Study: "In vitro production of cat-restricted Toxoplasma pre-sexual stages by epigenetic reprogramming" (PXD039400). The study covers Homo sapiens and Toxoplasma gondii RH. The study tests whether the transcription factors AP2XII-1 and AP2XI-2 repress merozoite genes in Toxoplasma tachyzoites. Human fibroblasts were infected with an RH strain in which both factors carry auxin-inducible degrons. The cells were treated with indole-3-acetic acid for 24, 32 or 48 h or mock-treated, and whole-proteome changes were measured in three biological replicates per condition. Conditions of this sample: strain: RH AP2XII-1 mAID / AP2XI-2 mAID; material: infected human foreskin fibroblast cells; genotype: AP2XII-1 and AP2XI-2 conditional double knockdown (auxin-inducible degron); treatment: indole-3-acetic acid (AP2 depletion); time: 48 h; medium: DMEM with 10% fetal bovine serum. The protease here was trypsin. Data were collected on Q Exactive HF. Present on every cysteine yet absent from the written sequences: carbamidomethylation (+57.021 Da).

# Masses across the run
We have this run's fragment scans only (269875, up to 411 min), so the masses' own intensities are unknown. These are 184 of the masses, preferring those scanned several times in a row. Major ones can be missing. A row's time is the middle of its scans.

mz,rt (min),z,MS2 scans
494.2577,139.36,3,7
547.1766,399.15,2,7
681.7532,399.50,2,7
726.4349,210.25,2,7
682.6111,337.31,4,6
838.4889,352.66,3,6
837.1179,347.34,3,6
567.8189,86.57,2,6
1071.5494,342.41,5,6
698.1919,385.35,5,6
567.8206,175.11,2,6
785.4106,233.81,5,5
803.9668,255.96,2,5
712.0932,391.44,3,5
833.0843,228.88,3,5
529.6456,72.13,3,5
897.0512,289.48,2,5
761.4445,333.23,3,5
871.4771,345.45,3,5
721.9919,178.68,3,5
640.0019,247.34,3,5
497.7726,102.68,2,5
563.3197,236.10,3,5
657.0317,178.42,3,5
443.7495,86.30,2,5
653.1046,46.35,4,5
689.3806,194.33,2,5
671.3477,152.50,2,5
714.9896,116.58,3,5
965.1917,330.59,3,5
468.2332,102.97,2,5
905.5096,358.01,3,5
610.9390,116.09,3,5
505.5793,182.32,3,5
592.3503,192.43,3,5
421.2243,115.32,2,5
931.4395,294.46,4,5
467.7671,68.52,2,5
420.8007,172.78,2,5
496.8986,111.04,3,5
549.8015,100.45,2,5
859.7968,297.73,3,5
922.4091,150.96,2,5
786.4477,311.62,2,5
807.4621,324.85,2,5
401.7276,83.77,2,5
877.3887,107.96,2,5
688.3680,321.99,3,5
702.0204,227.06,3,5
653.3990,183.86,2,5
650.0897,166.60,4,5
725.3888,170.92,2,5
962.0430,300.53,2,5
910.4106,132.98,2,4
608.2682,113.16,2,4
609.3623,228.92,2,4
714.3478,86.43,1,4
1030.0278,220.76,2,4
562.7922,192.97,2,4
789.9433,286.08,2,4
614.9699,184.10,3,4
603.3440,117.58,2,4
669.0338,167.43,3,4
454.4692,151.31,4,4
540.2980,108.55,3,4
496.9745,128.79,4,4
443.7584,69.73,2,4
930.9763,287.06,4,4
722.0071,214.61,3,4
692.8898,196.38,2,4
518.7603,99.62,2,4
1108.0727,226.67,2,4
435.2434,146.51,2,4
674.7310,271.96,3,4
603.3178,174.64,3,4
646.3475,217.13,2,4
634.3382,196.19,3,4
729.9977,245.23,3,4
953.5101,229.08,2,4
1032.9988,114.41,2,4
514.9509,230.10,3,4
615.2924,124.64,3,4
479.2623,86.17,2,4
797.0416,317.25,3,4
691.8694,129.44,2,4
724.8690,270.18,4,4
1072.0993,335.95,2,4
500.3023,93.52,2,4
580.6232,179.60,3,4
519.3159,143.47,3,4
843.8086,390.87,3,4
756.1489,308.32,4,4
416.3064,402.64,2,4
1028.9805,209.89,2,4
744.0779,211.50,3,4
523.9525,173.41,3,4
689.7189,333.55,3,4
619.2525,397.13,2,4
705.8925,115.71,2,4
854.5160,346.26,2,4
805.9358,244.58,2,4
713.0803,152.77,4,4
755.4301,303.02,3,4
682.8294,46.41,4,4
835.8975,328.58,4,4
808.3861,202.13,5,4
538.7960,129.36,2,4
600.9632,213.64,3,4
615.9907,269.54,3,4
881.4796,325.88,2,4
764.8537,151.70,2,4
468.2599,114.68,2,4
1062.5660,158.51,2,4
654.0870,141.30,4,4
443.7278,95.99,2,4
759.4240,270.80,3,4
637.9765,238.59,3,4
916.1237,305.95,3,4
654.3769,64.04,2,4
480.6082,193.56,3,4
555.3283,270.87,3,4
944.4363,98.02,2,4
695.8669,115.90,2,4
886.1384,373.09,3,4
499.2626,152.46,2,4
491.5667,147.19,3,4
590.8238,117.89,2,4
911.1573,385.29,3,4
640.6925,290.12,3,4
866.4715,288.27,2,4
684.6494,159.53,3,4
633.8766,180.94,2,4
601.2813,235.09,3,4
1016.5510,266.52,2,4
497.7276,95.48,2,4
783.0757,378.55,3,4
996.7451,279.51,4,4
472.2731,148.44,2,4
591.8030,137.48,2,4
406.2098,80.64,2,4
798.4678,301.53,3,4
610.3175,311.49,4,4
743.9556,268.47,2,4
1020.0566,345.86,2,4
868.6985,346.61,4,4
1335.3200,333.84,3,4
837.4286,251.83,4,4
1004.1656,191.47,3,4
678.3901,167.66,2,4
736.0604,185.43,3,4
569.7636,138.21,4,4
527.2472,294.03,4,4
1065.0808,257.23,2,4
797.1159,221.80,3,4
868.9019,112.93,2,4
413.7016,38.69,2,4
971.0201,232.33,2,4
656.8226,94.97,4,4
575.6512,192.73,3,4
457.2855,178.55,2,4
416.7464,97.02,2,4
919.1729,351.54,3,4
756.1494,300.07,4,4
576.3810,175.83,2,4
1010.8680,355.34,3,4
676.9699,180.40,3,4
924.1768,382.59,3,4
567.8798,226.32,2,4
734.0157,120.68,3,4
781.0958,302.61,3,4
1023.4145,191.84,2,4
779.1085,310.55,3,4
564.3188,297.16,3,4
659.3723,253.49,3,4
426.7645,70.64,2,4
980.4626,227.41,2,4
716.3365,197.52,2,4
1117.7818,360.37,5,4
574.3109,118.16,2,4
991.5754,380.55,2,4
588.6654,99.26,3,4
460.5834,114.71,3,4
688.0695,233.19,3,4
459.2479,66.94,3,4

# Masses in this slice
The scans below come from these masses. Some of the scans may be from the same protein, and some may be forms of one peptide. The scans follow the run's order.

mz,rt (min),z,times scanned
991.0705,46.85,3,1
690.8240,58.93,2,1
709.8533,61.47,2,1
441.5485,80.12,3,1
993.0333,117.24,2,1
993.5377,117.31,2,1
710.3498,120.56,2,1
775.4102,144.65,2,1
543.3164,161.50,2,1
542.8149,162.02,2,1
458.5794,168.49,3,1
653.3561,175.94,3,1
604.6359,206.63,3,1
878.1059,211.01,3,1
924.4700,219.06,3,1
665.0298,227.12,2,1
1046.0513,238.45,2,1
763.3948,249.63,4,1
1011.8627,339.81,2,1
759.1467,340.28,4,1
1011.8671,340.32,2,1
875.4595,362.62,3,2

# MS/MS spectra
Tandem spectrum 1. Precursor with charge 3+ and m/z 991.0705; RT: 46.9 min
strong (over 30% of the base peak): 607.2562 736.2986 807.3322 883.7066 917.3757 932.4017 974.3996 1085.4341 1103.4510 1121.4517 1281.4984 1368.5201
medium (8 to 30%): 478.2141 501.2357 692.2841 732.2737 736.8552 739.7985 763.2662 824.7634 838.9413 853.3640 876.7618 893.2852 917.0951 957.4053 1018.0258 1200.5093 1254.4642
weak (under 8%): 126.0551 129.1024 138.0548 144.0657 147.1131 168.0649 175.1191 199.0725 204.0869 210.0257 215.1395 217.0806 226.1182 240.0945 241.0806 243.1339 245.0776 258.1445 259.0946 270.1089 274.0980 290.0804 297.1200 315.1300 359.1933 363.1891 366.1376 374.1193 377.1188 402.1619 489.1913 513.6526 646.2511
Top candidate: LEEEGSSNAGEVSGEQSCEGQAEEDSEK (0.90)
Interpreted peaks:
- 1103.4510: b_11+
- 1368.5201: y_12+
- 807.3322: y_7+
- 1281.4984: y_11+
- 917.3757: b_9+
- 974.3996: b_10+
- 1121.4517: y_10+
- 1085.4341: b_11-H2O+
- 736.2986: y_6+
- 607.2562: y_5+
- 739.7985: y_13-H2O++
- 478.2141: y_4+
- 363.1891: y_3+
- 402.1619: int(SGEQ)
- 374.1193: int(EED)
- 243.1339: b_2+
- 129.1024: y_1-H2O+
- 259.0946: int(EE)
- 215.1395: a_2+
- 290.0804: int(CE)
- 245.0776: int(ED)
- 297.1200: int(GEQ-H2O)
- 315.1300: int(GEQ)
- 258.1445: y_2-H2O+
- 217.0806: int(SE)
- 147.1131: y_1+
- 241.0806: int(EE-H2O)
- 199.0725: int(SE-H2O)

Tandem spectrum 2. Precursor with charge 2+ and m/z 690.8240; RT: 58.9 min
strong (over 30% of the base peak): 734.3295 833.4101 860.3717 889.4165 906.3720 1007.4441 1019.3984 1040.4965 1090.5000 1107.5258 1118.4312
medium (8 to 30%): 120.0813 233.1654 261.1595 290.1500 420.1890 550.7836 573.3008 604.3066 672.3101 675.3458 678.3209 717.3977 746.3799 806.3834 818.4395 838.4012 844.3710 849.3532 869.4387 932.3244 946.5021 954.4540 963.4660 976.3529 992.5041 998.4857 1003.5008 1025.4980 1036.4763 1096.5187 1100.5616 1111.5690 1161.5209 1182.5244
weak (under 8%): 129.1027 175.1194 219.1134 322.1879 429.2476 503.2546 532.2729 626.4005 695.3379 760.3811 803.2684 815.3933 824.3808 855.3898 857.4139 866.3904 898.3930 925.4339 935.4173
Top candidate: FAAALGDCAAEAGR at M+1 (0.99)
Interpreted peaks:
- 906.3720: y_9+
- 734.3295: y_7+
- 1090.5000: y_11+
- 1161.5209: y_12+
- 849.3532: y_8+
- 290.1500: b_3+
- 120.0813: imm. F
- 175.1194: y_1+
- 219.1134: b_2+
- 503.2546: y_5+

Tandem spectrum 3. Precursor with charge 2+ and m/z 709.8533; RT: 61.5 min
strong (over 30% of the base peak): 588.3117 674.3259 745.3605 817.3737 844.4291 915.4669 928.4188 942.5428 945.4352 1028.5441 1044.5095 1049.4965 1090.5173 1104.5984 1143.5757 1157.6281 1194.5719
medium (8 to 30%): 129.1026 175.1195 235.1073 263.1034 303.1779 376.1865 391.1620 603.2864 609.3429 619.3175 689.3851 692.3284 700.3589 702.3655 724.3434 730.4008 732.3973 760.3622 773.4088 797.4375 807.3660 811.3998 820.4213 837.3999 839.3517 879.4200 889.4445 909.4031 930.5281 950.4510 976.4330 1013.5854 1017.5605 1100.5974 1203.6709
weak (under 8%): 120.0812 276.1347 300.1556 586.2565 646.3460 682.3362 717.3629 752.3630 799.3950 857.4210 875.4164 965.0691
Top candidate: FQDLAVAAGGADQR (0.90)
Interpreted peaks:
- 1143.5757: y_12+
- 745.3605: y_8+
- 844.4291: y_9+
- 915.4669: y_10+
- 674.3259: y_7+
- 1028.5441: y_11+
- 391.1620: b_3+
- 303.1779: y_2+
- 603.2864: y_6+
- 175.1195: y_1+
- 276.1347: b_2+
- 120.0812: imm. F
- 799.3950: b_8-NH3+
- 300.1556: int(DLA)
- 586.2565: y_6-NH3+

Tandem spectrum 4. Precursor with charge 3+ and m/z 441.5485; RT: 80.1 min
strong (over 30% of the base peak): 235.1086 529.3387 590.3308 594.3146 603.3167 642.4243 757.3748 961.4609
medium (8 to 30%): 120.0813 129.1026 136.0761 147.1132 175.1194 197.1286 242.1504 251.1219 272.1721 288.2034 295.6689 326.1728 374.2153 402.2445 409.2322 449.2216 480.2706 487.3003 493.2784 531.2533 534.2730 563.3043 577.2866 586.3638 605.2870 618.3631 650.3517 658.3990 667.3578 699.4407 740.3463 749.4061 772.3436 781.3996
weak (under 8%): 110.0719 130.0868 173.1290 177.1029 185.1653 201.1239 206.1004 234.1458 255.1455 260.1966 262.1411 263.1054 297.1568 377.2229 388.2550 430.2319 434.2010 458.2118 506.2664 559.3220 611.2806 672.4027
Top candidate: DFVGFYNAHPR (0.99)
Interpreted peaks:
- 757.3748: y_6+
- 594.3146: y_5+
- 235.1086: a_2+
- 961.4609: y_8+
- 120.0813: imm. F
- 480.2706: y_4+
- 175.1194: y_1+
- 272.1721: y_2+
- 136.0761: imm. Y
- 409.2322: y_3+
- 577.2866: y_5-NH3+
- 740.3463: y_6-NH3+
- 110.0719: imm. H
- 263.1054: b_2+
- 255.1455: y_2-NH3+

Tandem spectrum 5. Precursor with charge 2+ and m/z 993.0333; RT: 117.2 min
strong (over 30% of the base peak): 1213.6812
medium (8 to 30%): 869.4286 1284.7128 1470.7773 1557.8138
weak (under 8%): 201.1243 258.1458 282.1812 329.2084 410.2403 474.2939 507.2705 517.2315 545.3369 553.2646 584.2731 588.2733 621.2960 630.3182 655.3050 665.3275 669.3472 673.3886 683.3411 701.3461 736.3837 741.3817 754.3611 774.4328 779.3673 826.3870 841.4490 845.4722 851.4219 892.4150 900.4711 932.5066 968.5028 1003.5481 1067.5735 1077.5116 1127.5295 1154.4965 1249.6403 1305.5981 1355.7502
Top candidate: TVGVASDAAPLASATGAAEVVK (0.99)
Interpreted peaks:
- 1213.6812: y_13+
- 1284.7128: y_14+
- 1557.8138: y_17+
- 1470.7773: y_16+
- 869.4286: b_10+
- 1355.7502: y_15+
- 932.5066: y_10+
- 1003.5481: y_11+
- 673.3886: y_7+
- 845.4722: y_9+
- 258.1458: b_3+
- 774.4328: y_8+
- 630.3182: b_7+
- 683.3411: b_8-H2O+
- 851.4219: b_10-H2O+
- 754.3611: b_9-H2O+
- 545.3369: y_5+
- 201.1243: b_2+
- 701.3461: b_8+
- 410.2403: b_5-H2O+
- 474.2939: y_4+
- 282.1812: int(APL)

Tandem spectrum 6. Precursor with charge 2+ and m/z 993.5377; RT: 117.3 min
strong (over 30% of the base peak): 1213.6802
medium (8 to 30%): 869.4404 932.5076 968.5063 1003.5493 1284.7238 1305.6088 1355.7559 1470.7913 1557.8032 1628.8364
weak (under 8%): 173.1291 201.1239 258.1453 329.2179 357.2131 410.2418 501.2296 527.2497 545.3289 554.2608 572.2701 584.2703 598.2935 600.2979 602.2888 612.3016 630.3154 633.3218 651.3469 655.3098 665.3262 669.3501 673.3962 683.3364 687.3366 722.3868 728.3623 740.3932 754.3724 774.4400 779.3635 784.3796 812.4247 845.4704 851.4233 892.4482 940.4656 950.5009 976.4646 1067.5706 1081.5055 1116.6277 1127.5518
Top candidate: TVGVASDAAPLASATGAAEVVK at M+1 (0.99)
Interpreted peaks:
- 1213.6802: y_13+
- 1557.8032: y_17+
- 1284.7238: y_14+
- 1628.8364: y_18+
- 932.5076: y_10+
- 1355.7559: y_15+
- 869.4404: b_10+
- 1003.5493: y_11+
- 1470.7913: y_16+
- 774.4400: y_8+
- 754.3724: b_9-H2O+
- 673.3962: y_7+
- 845.4704: y_9+
- 683.3364: b_8-H2O+
- 258.1453: b_3+
- 1116.6277: y_12+
- 851.4233: b_10-H2O+
- 545.3289: y_5+
- 612.3016: b_7-H2O+
- 410.2418: b_5-H2O+
- 329.2179: a_4+
- 630.3154: b_7+
- 201.1239: b_2+
- 357.2131: b_4+
- 173.1291: a_2+

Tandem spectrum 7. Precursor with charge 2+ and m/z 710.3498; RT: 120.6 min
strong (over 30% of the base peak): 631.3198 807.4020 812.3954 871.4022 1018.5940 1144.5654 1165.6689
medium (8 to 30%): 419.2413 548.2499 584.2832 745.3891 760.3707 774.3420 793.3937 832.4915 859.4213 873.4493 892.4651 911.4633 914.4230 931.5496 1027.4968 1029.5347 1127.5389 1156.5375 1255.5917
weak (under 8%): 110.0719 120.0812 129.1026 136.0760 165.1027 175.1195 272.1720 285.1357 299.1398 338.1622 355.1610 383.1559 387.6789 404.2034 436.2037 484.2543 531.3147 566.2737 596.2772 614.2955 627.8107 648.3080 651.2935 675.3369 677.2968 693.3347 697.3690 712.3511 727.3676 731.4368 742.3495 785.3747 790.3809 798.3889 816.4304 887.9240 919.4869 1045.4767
Top candidate: no peptide assigned

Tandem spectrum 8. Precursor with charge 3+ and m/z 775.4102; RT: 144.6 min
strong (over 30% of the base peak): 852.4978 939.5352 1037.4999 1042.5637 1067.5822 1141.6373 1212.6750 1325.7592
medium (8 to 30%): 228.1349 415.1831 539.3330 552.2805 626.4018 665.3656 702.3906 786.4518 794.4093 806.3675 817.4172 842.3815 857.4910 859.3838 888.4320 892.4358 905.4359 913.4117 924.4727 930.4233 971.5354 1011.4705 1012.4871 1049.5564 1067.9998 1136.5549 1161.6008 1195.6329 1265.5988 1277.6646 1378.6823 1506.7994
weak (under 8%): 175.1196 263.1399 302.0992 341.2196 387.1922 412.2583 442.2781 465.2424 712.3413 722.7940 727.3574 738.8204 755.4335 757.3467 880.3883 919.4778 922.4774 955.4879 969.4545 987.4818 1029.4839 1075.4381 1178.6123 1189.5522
Top candidate: TNSVDEAAAAVVQQSPEPAAVIR at M+1 (0.90)
Interpreted peaks:
- 852.4978: y_8+
- 939.5352: y_9+
- 1067.5822: y_10+
- 626.4018: y_6+
- 1195.6329: y_11+
- 1049.5564: y_10-H2O+
- 930.4233: b_10+
- 415.1831: int(VDEA)
- 1277.6646: y_12-NH3+
- 1011.4705: b_11-H2O+
- 859.3838: b_9+
- 1178.6123: y_11-NH3+
- 1029.4839: b_11+
- 341.2196: int(AAVV)
- 755.4335: y_7+
- 175.1196: y_1+

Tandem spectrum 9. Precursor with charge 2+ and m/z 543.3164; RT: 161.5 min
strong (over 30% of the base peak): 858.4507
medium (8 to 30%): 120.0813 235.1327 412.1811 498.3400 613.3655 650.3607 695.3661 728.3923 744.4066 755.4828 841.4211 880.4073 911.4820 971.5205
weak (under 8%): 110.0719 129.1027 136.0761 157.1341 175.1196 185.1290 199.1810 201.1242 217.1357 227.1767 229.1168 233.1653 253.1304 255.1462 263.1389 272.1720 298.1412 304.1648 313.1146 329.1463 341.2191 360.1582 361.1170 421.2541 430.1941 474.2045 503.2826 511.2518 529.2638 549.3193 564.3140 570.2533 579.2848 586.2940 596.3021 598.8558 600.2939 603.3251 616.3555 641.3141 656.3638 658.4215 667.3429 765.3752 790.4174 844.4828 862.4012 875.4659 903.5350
Top candidate: LINMDLLPR at M+1 (0.99)
Interpreted peaks:
- 858.4507: y_7+
- 498.3400: y_4+
- 613.3655: y_5+
- 744.4066: y_6+
- 841.4211: y_7-NH3+
- 199.1810: a_2+
- 175.1196: y_1+
- 570.2533: b_5-NH3+
- 272.1720: y_2+
- 201.1242: int(DL-CO)
- 360.1582: int(MDL)
- 474.2045: int(INMD)
- 227.1767: b_2+
- 255.1462: y_2-NH3+
- 361.1170: int(NMD)
- 341.2191: b_3+
- 229.1168: int(DL)

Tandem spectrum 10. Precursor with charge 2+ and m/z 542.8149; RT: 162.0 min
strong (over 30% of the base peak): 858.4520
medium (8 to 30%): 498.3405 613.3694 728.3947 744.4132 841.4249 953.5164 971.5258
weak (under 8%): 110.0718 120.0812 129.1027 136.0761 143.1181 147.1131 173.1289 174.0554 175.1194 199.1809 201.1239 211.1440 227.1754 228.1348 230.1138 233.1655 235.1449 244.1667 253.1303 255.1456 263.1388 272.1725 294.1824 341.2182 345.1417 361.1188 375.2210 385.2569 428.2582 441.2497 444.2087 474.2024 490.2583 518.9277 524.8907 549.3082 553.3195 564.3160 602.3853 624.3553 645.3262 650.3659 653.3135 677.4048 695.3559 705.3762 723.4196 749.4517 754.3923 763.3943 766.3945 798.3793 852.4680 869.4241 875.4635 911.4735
Top candidate: LINMDLLPR (0.99)
Interpreted peaks:
- 858.4520: y_7+
- 744.4132: y_6+
- 498.3405: y_4+
- 613.3694: y_5+
- 841.4249: y_7-NH3+
- 199.1809: a_2+
- 175.1194: y_1+
- 272.1725: y_2+
- 361.1188: int(NMD)
- 255.1456: y_2-NH3+
- 474.2024: int(INMD)
- 341.2182: b_3+
- 227.1754: b_2+
- 385.2569: y_3+
- 228.1348: int(IN)
- 211.1440: int(LP)

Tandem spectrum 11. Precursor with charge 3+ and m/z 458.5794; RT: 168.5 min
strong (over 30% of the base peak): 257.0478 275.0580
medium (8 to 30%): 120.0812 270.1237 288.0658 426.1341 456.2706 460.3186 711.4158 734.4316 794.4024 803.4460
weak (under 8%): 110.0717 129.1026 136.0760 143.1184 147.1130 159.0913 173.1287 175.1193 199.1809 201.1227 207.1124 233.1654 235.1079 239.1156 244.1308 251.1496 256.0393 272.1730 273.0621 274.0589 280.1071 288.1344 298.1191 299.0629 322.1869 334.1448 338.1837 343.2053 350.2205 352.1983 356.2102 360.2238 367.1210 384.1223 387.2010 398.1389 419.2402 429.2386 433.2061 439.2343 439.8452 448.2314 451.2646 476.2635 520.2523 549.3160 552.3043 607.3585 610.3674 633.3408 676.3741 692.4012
Top candidate: EWFSITHLVNK (0.98)
Interpreted peaks:
- 711.4158: y_6+
- 120.0812: imm. F
- 456.2706: y_8++
- 610.3674: y_5+
- 356.2102: y_6++
- 288.1344: a_2+
- 129.1026: y_1-H2O+
- 147.1130: y_1+
- 360.2238: y_3+
- 110.0717: imm. H
- 159.0913: imm. W
- 298.1191: b_2-H2O+
- 244.1308: y_2-NH3+

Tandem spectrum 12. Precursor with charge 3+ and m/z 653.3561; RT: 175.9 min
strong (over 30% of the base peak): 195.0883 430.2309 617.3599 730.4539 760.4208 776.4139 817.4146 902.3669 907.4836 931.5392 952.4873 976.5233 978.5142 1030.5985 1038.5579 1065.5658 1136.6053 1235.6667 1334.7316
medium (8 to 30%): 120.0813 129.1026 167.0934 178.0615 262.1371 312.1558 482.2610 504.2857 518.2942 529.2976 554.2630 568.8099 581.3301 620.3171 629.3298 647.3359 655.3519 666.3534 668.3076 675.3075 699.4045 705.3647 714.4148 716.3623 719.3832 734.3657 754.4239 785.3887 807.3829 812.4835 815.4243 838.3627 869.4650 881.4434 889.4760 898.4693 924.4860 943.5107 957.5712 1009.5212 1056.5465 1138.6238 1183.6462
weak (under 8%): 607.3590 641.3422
Top candidate: GHPVDLGVFSHIAVVPADK (0.99)
Interpreted peaks:
- 430.2309: y_4+
- 931.5392: y_9-H2O+
- 195.0883: b_2+
- 699.4045: y_7+
- 1183.6462: y_11+
- 1009.5212: b_10+
- 812.4835: y_8+
- 529.2976: y_5+
- 120.0813: imm. F
- 167.0934: y_3++
- 129.1026: y_1-H2O+
- 262.1371: y_2+

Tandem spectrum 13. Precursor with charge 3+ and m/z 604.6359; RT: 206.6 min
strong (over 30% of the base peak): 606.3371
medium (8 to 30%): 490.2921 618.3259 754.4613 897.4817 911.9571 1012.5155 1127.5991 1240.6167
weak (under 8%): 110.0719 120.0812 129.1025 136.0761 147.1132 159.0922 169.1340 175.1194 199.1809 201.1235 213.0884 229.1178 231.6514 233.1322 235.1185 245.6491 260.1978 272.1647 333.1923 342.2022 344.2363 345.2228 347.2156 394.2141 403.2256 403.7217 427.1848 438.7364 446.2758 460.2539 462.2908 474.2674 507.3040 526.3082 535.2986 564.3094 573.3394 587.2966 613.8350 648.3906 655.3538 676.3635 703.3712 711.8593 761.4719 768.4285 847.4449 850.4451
Top candidate: M(+15.99)LPDVDLDEIEHTLR (0.95)
Interpreted peaks:
- 1240.6167: y_10+
- 1012.5155: y_8+
- 897.4817: y_7+
- 233.1322: a_2+
- 768.4285: y_6+
- 655.3538: y_5+
- 526.3082: y_4+
- 427.1848: int(PDVD)
- 175.1194: y_1+
- 110.0719: imm. H

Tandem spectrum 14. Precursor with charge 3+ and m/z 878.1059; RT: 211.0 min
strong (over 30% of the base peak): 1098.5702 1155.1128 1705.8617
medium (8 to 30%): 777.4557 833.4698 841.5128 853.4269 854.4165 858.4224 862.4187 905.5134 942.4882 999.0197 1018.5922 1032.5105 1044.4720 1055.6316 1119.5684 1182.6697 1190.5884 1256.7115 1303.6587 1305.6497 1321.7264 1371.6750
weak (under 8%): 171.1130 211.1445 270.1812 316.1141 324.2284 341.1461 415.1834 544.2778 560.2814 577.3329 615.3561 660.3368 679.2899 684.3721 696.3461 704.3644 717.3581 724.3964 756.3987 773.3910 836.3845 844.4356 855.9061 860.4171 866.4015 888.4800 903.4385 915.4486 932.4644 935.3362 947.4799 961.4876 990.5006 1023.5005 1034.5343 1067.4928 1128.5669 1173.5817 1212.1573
Top candidate: (+42.01)-SADVSGTPAVPASFIASAVAEKEEEK (0.90)
Interpreted peaks:
- 1705.8617: y_16+
- 853.4269: y_16++
- 1190.5884: y_11+
- 1119.5684: y_10+
- 1303.6587: y_12+
- 862.4187: y_7+
- 1032.5105: y_9+
- 316.1141: b_3+
- 844.4356: y_16-H2O++
- 415.1834: b_4+
- 1173.5817: y_11-NH3+
- 961.4876: y_8+
- 717.3581: y_13-NH3++
- 560.2814: y_10++
Probably mixed in: AVVYSNTIQSIM(+15.99)AIVK (2+), giving b_2+ 171.1130, b_3+ 270.1812, y_7+ 777.4557, y_8+ 905.5134, y_9+ 1018.5922

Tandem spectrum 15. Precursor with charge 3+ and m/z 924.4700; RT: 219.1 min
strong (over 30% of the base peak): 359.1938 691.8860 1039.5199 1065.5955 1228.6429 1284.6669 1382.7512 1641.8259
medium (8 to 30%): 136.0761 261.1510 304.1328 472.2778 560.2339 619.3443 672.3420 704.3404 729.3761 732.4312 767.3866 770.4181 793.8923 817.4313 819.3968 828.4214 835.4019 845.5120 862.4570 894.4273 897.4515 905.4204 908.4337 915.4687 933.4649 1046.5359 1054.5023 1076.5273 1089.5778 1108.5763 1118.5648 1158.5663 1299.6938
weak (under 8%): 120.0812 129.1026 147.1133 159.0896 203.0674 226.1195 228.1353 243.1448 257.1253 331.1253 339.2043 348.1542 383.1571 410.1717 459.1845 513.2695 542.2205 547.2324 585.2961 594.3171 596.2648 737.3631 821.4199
Top candidate: SDQQTSQINKPSASAYGYLLFLPDK (0.99)
Interpreted peaks:
- 1641.8259: y_15+
- 1065.5955: y_9+
- 1228.6429: y_10+
- 359.1938: y_3+
- 1299.6938: y_11+
- 472.2778: y_4+
- 619.3443: y_5+
- 845.5120: y_7+
- 732.4312: y_6+
- 729.3761: y_13++
- 560.2339: b_5+
- 136.0761: imm. Y
- 459.1845: b_4+
- 821.4199: y_15++
- 129.1026: y_1-H2O+
- 228.1353: int(IN)
- 331.1253: b_3+
- 243.1448: int(NK)
- 542.2205: b_5-H2O+
- 147.1133: y_1+
- 120.0812: imm. F
- 203.0674: b_2+
- 257.1253: int(QQ)

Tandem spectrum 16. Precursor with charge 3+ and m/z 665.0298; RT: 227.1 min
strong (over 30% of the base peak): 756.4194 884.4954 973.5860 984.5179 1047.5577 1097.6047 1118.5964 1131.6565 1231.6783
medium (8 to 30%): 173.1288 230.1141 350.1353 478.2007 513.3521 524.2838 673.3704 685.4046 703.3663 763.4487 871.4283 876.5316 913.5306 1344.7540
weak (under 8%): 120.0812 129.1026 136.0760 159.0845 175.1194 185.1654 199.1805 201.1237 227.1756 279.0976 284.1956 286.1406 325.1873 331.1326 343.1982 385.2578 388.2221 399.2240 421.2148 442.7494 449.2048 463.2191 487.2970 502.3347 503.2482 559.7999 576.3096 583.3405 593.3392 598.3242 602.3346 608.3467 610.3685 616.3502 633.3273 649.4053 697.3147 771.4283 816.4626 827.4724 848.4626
Top candidate: SLYDAVILAYGAAGDKPLR (0.99)
Interpreted peaks:
- 1118.5964: y_11+
- 1231.6783: y_12+
- 1047.5577: y_10+
- 884.4954: y_9+
- 1344.7540: y_13+
- 513.3521: y_4+
- 685.4046: y_6+
- 173.1288: a_2+
- 350.1353: int(YDA)
- 524.2838: y_10++
- 827.4724: y_8+
- 136.0760: imm. Y
- 201.1237: b_2+
- 449.2048: int(YDAV)
- 279.0976: int(YD)
- 559.7999: y_11++
- 286.1406: int(DAV)
- 610.3685: y_5-H2O+
- 463.2191: int(LYDA)
- 616.3502: y_12++
- 399.2240: int(DAVI)
- 175.1194: y_1+
- 343.1982: y_6++
- 442.7494: y_9++
- 227.1756: int(IL)
- 199.1805: int(IL-CO)
- 284.1956: int(AVI)
- 598.3242: y_17+++
- 385.2578: y_3+

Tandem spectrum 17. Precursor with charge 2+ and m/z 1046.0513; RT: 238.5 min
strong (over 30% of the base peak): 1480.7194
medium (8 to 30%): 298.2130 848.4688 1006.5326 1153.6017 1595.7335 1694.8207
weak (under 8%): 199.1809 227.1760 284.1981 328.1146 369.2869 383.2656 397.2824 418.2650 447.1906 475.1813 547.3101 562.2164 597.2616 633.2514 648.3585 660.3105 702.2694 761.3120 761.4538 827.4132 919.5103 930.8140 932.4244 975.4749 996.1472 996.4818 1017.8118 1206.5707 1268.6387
Top candidate: ILAVVDPDDFSASLTEASLK (0.99)
Interpreted peaks:
- 1480.7194: y_14+
- 1595.7335: y_15+
- 1694.8207: y_16+
- 1006.5326: y_10+
- 298.2130: b_3+
- 1153.6017: y_11+
- 848.4688: y_8+
- 227.1760: b_2+
- 1268.6387: y_12+
- 648.3585: y_6+
- 919.5103: y_9+
- 369.2869: a_4+
- 397.2824: b_4+
- 199.1809: a_2+
- 284.1981: int(LAV)
- 562.2164: int(PDDFS)
- 547.3101: y_5+
- 328.1146: int(DPD)
- 633.2514: int(PDDFSA)
- 418.2650: y_4+
- 475.1813: int(PDDF)
- 383.2656: int(LAVV)

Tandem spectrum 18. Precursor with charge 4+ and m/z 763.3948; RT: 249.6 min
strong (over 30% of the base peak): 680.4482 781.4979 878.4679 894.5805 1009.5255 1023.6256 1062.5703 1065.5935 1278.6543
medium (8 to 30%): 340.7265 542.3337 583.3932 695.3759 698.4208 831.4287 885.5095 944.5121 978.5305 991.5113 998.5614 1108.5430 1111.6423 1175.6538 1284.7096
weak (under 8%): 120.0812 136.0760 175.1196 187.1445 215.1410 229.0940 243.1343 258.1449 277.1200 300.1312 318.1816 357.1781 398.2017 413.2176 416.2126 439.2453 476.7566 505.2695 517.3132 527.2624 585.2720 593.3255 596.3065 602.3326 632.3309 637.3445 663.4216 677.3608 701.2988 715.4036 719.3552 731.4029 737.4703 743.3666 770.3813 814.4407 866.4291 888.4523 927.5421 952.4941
Top candidate: TIAAEAALHAIGEEDPEGVLALM(+15.99)VDDVKR at M+1 (0.80); alternatively none of these (0.20)
Interpreted peaks:
- 878.4679: b_9+
- 1062.5703: y_9+
- 991.5113: y_8+
- 1175.6538: y_10+
- 998.5614: y_9-CH4SO+
- 1111.6423: y_10-CH4SO+
- 187.1445: a_2+
- 632.3309: y_5+
- 814.4407: y_7-CH4SO+
- 770.3813: y_21+++
- 731.4029: y_6+
- 175.1196: y_1+
- 215.1410: b_2+
- 517.3132: y_4+

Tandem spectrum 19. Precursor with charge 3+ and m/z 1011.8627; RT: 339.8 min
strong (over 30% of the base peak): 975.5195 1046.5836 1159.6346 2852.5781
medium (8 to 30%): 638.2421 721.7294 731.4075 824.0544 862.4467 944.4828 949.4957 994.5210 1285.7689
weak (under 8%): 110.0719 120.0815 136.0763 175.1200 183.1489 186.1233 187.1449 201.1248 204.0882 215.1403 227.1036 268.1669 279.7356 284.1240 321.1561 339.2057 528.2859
Top candidate: TIAAEAALHAIGEEDPEGVLALMVDDVKR (0.90)
Interpreted peaks:
- 1159.6346: y_10+
- 975.5195: y_8+
- 1046.5836: y_9+
- 862.4467: y_7+
- 994.5210: b_20++
- 949.4957: b_10+
- 731.4075: y_6+
- 268.1669: b_3-H2O+
- 339.2057: b_4-H2O+
- 215.1403: b_2+
- 175.1200: y_1+
- 284.1240: int(PEG)
- 187.1449: a_2+
- 110.0719: imm. H
- 227.1036: int(PE)

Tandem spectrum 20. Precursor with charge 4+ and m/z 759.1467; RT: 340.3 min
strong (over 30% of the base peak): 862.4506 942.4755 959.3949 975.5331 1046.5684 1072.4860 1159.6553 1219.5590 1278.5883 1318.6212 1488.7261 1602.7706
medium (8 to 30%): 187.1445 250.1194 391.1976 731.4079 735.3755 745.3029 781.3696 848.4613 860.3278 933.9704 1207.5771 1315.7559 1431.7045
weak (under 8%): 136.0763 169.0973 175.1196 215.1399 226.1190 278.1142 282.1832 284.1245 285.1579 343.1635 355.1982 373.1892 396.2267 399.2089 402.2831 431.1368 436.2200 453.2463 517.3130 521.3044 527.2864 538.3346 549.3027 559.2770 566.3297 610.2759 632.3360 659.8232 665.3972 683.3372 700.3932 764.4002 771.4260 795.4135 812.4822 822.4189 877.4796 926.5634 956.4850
The same neutral mass as scan 19, at another charge and at about the same time. Recurring here: that scan's b_2+, y_1+, y_6+, y_7+, y_8+, y_9+ and y_10+.
Top candidate: TIAAEAALHAIGEEDPEGVLALMVDDVKR (0.90)
Interpreted peaks:
- 1046.5684: y_9+
- 1159.6553: y_10+
- 862.4506: y_7+
- 975.5331: y_8+
- 1315.7559: y_12+
- 731.4079: y_6+
- 187.1445: a_2+
- 632.3360: y_5+
- 771.4260: y_14++
- 517.3130: y_4+
- 284.1245: int(PEG)
- 215.1399: b_2+
- 402.2831: y_3+
- 175.1196: y_1+
- 343.1635: int(AAEA)

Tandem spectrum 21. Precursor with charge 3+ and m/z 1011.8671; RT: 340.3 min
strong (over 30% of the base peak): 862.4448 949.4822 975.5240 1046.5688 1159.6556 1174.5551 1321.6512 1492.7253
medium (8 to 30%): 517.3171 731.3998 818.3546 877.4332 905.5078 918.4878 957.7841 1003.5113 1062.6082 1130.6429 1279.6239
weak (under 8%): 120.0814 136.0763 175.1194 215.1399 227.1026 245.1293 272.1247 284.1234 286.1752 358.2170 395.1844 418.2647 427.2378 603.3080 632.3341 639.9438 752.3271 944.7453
Same precursor as scan 19. The peaks in common include that scan's b_2+, y_1+, y_6+, y_7+, y_8+, y_9+ and y_10+.
Top candidate: TIAAEAALHAIGEEDPEGVLALMVDDVKR (0.90)
Interpreted peaks:
- 1492.7253: b_15+
- 1046.5688: y_9+
- 1159.6556: y_10+
- 975.5240: y_8+
- 862.4448: y_7+
- 949.4822: y_17-NH3++
- 731.3998: y_6+
- 1062.6082: b_11+
- 517.3171: y_4+
- 284.1234: int(PEG)
- 632.3341: y_5+
- 215.1399: b_2+
- 227.1026: int(PE)
- 272.1247: int(AAE)
- 175.1194: y_1+
- 286.1752: b_3+

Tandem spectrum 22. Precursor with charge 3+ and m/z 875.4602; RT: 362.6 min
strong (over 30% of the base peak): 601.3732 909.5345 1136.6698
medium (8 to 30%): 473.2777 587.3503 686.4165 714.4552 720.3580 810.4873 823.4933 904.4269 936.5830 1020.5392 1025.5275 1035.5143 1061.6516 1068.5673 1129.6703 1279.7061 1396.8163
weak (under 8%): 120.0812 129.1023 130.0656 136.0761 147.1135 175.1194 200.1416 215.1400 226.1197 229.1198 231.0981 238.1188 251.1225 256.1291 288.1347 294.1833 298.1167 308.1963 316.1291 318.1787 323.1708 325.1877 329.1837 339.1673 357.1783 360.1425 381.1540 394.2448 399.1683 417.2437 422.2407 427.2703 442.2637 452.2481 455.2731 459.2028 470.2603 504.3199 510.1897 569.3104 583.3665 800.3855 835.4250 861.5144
Top candidate: EWTEEMPPQVFISLLHVGLVGNK at M+1 (0.90)
Interpreted peaks:
- 909.5345: y_17++
- 1136.6698: y_11+
- 1396.8163: y_13+
- 686.4165: y_7+
- 823.4933: y_8+
- 587.3503: y_6+
- 569.3104: int(PPQVF)
- 360.1425: int(TEE)
- 288.1347: a_2+
- 422.2407: int(PPQV)
- 399.1683: b_3-H2O+
- 120.0812: imm. F
- 323.1708: int(PPQ)
- 294.1833: y_6++
- 325.1877: int(PQV)
- 318.1787: y_3+
- 417.2437: y_4+
- 129.1023: y_1-H2O+
- 316.1291: b_2+
- 298.1167: b_2-H2O+
- 147.1135: y_1+

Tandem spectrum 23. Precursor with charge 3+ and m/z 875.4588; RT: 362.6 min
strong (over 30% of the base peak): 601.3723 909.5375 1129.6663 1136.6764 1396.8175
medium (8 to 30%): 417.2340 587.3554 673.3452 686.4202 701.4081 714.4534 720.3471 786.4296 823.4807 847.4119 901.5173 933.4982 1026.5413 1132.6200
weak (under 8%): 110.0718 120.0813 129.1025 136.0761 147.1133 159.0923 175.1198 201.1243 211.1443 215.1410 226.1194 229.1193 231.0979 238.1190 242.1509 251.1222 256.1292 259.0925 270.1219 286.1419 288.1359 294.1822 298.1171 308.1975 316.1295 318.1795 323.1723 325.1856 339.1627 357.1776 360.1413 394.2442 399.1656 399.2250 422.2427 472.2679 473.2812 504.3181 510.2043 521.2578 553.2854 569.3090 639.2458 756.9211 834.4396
Top candidate: EWTEEMPPQVFISLLHVGLVGNK at M+1 (0.90)
Interpreted peaks:
- 909.5375: y_17++
- 1136.6764: y_11+
- 1396.8175: y_13+
- 823.4807: y_8+
- 686.4202: y_7+
- 587.3554: y_6+
- 360.1413: int(TEE)
- 422.2427: int(PPQV)
- 399.1656: b_3-H2O+
- 288.1359: a_2+
- 569.3090: int(PPQVF)
- 318.1795: y_3+
- 120.0813: imm. F
- 325.1856: int(PQV)
- 298.1171: b_2-H2O+
- 316.1295: b_2+
- 323.1723: int(PPQ)
- 294.1822: y_6++
- 129.1025: y_1-H2O+
- 147.1133: y_1+
- 110.0718: imm. H
- 159.0923: imm. W

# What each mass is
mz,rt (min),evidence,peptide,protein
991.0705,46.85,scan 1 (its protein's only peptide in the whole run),LEEEGSSNAGEVSGEQSCEGQAEEDSEK,Uncharacterized protein (A0A125YLC4) (rests on one peptide)
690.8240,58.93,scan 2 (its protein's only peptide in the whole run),FAAALGDCAAEAGR at M+1,Uncharacterized protein (A0A125YLC4) (rests on one peptide)
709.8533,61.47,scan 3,FQDLAVAAGGADQR,Immune mapped protein 1 (A0A0F7UTR7)
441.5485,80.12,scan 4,DFVGFYNAHPR,"Mitochondrial NADPH:adrenodoxin oxidoreductase,putative (V4ZIH6)"
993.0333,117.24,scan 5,TVGVASDAAPLASATGAAEVVK,CUE domain-containing protein (A0A7J6K9C9)
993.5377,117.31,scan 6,TVGVASDAAPLASATGAAEVVK at M+1,CUE domain-containing protein (A0A7J6K9C9)
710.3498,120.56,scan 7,unlabelled,-
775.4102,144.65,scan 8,TNSVDEAAAAVVQQSPEPAAVIR at M+1,Immune mapped protein 1 (A0A0F7UTR7)
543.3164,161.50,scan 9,LINMDLLPR at M+1,CUE domain-containing protein (A0A7J6K9C9)
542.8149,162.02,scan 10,LINMDLLPR,CUE domain-containing protein (A0A7J6K9C9)
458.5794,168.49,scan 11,EWFSITHLVNK,CUE domain-containing protein (A0A7J6K9C9)
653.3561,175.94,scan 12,GHPVDLGVFSHIAVVPADK,Immune mapped protein 1 (A0A0F7UTR7)
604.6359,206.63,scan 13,M(+15.99)LPDVDLDEIEHTLR,CUE domain-containing protein (A0A7J6K9C9)
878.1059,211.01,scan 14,(+42.01)-SADVSGTPAVPASFIASAVAEKEEEK,CUE domain-containing protein (A0A7J6K9C9)
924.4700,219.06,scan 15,SDQQTSQINKPSASAYGYLLFLPDK,Immune mapped protein 1 (A0A0F7UTR7)
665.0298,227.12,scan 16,SLYDAVILAYGAAGDKPLR,"Mitochondrial NADPH:adrenodoxin oxidoreductase,putative (V4ZIH6)"
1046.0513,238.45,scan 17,ILAVVDPDDFSASLTEASLK,"Mitochondrial NADPH:adrenodoxin oxidoreductase,putative (V4ZIH6)"
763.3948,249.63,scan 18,TIAAEAALHAIGEEDPEGVLALM(+15.99)VDDVKR at M+1 (uncertain),"CUE domain-containing protein (A0A7J6K9C9), if the peptide is right"
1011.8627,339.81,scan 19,TIAAEAALHAIGEEDPEGVLALMVDDVKR,CUE domain-containing protein (A0A7J6K9C9)
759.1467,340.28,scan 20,TIAAEAALHAIGEEDPEGVLALMVDDVKR,CUE domain-containing protein (A0A7J6K9C9)
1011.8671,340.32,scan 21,TIAAEAALHAIGEEDPEGVLALMVDDVKR,CUE domain-containing protein (A0A7J6K9C9)
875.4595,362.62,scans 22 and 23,EWTEEMPPQVFISLLHVGLVGNK at M+1,Immune mapped protein 1 (A0A0F7UTR7)

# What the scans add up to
- Scans 1 and 2: 2 peptides of Uncharacterized protein (TGVEG_312820, A0A125YLC4, Toxoplasma gondii). These scans cover residues 80-93 and 434-461 of its 567 residues.
- Scans 3, 8, 12, 15, 22 and 23: 5 peptides of Immune mapped protein 1 (BN1205_014410, A0A0F7UTR7, Toxoplasma gondii). These scans cover residues 75-97, 165-189, 280-302, 309-327 and 342-355 of its 400 residues.
- Scans 4, 16 and 17: 3 peptides of Mitochondrial NADPH:adrenodoxin oxidoreductase,putative (BN1205_073460, V4ZIH6, Toxoplasma gondii). These scans cover residues 334-352, 367-377 and 472-491 of its 859 residues.
- Scans 5, 6, 9, 10, 11, 13, 14, 19, 20 and 21: 6 peptides of CUE domain-containing protein (TGRH88_029980, A0A7J6K9C9, Toxoplasma gondii). These scans cover residues 2-27, 91-112, 154-164, 218-226, 230-258 and 346-360 of its 453 residues. Scan 18 may belong here too.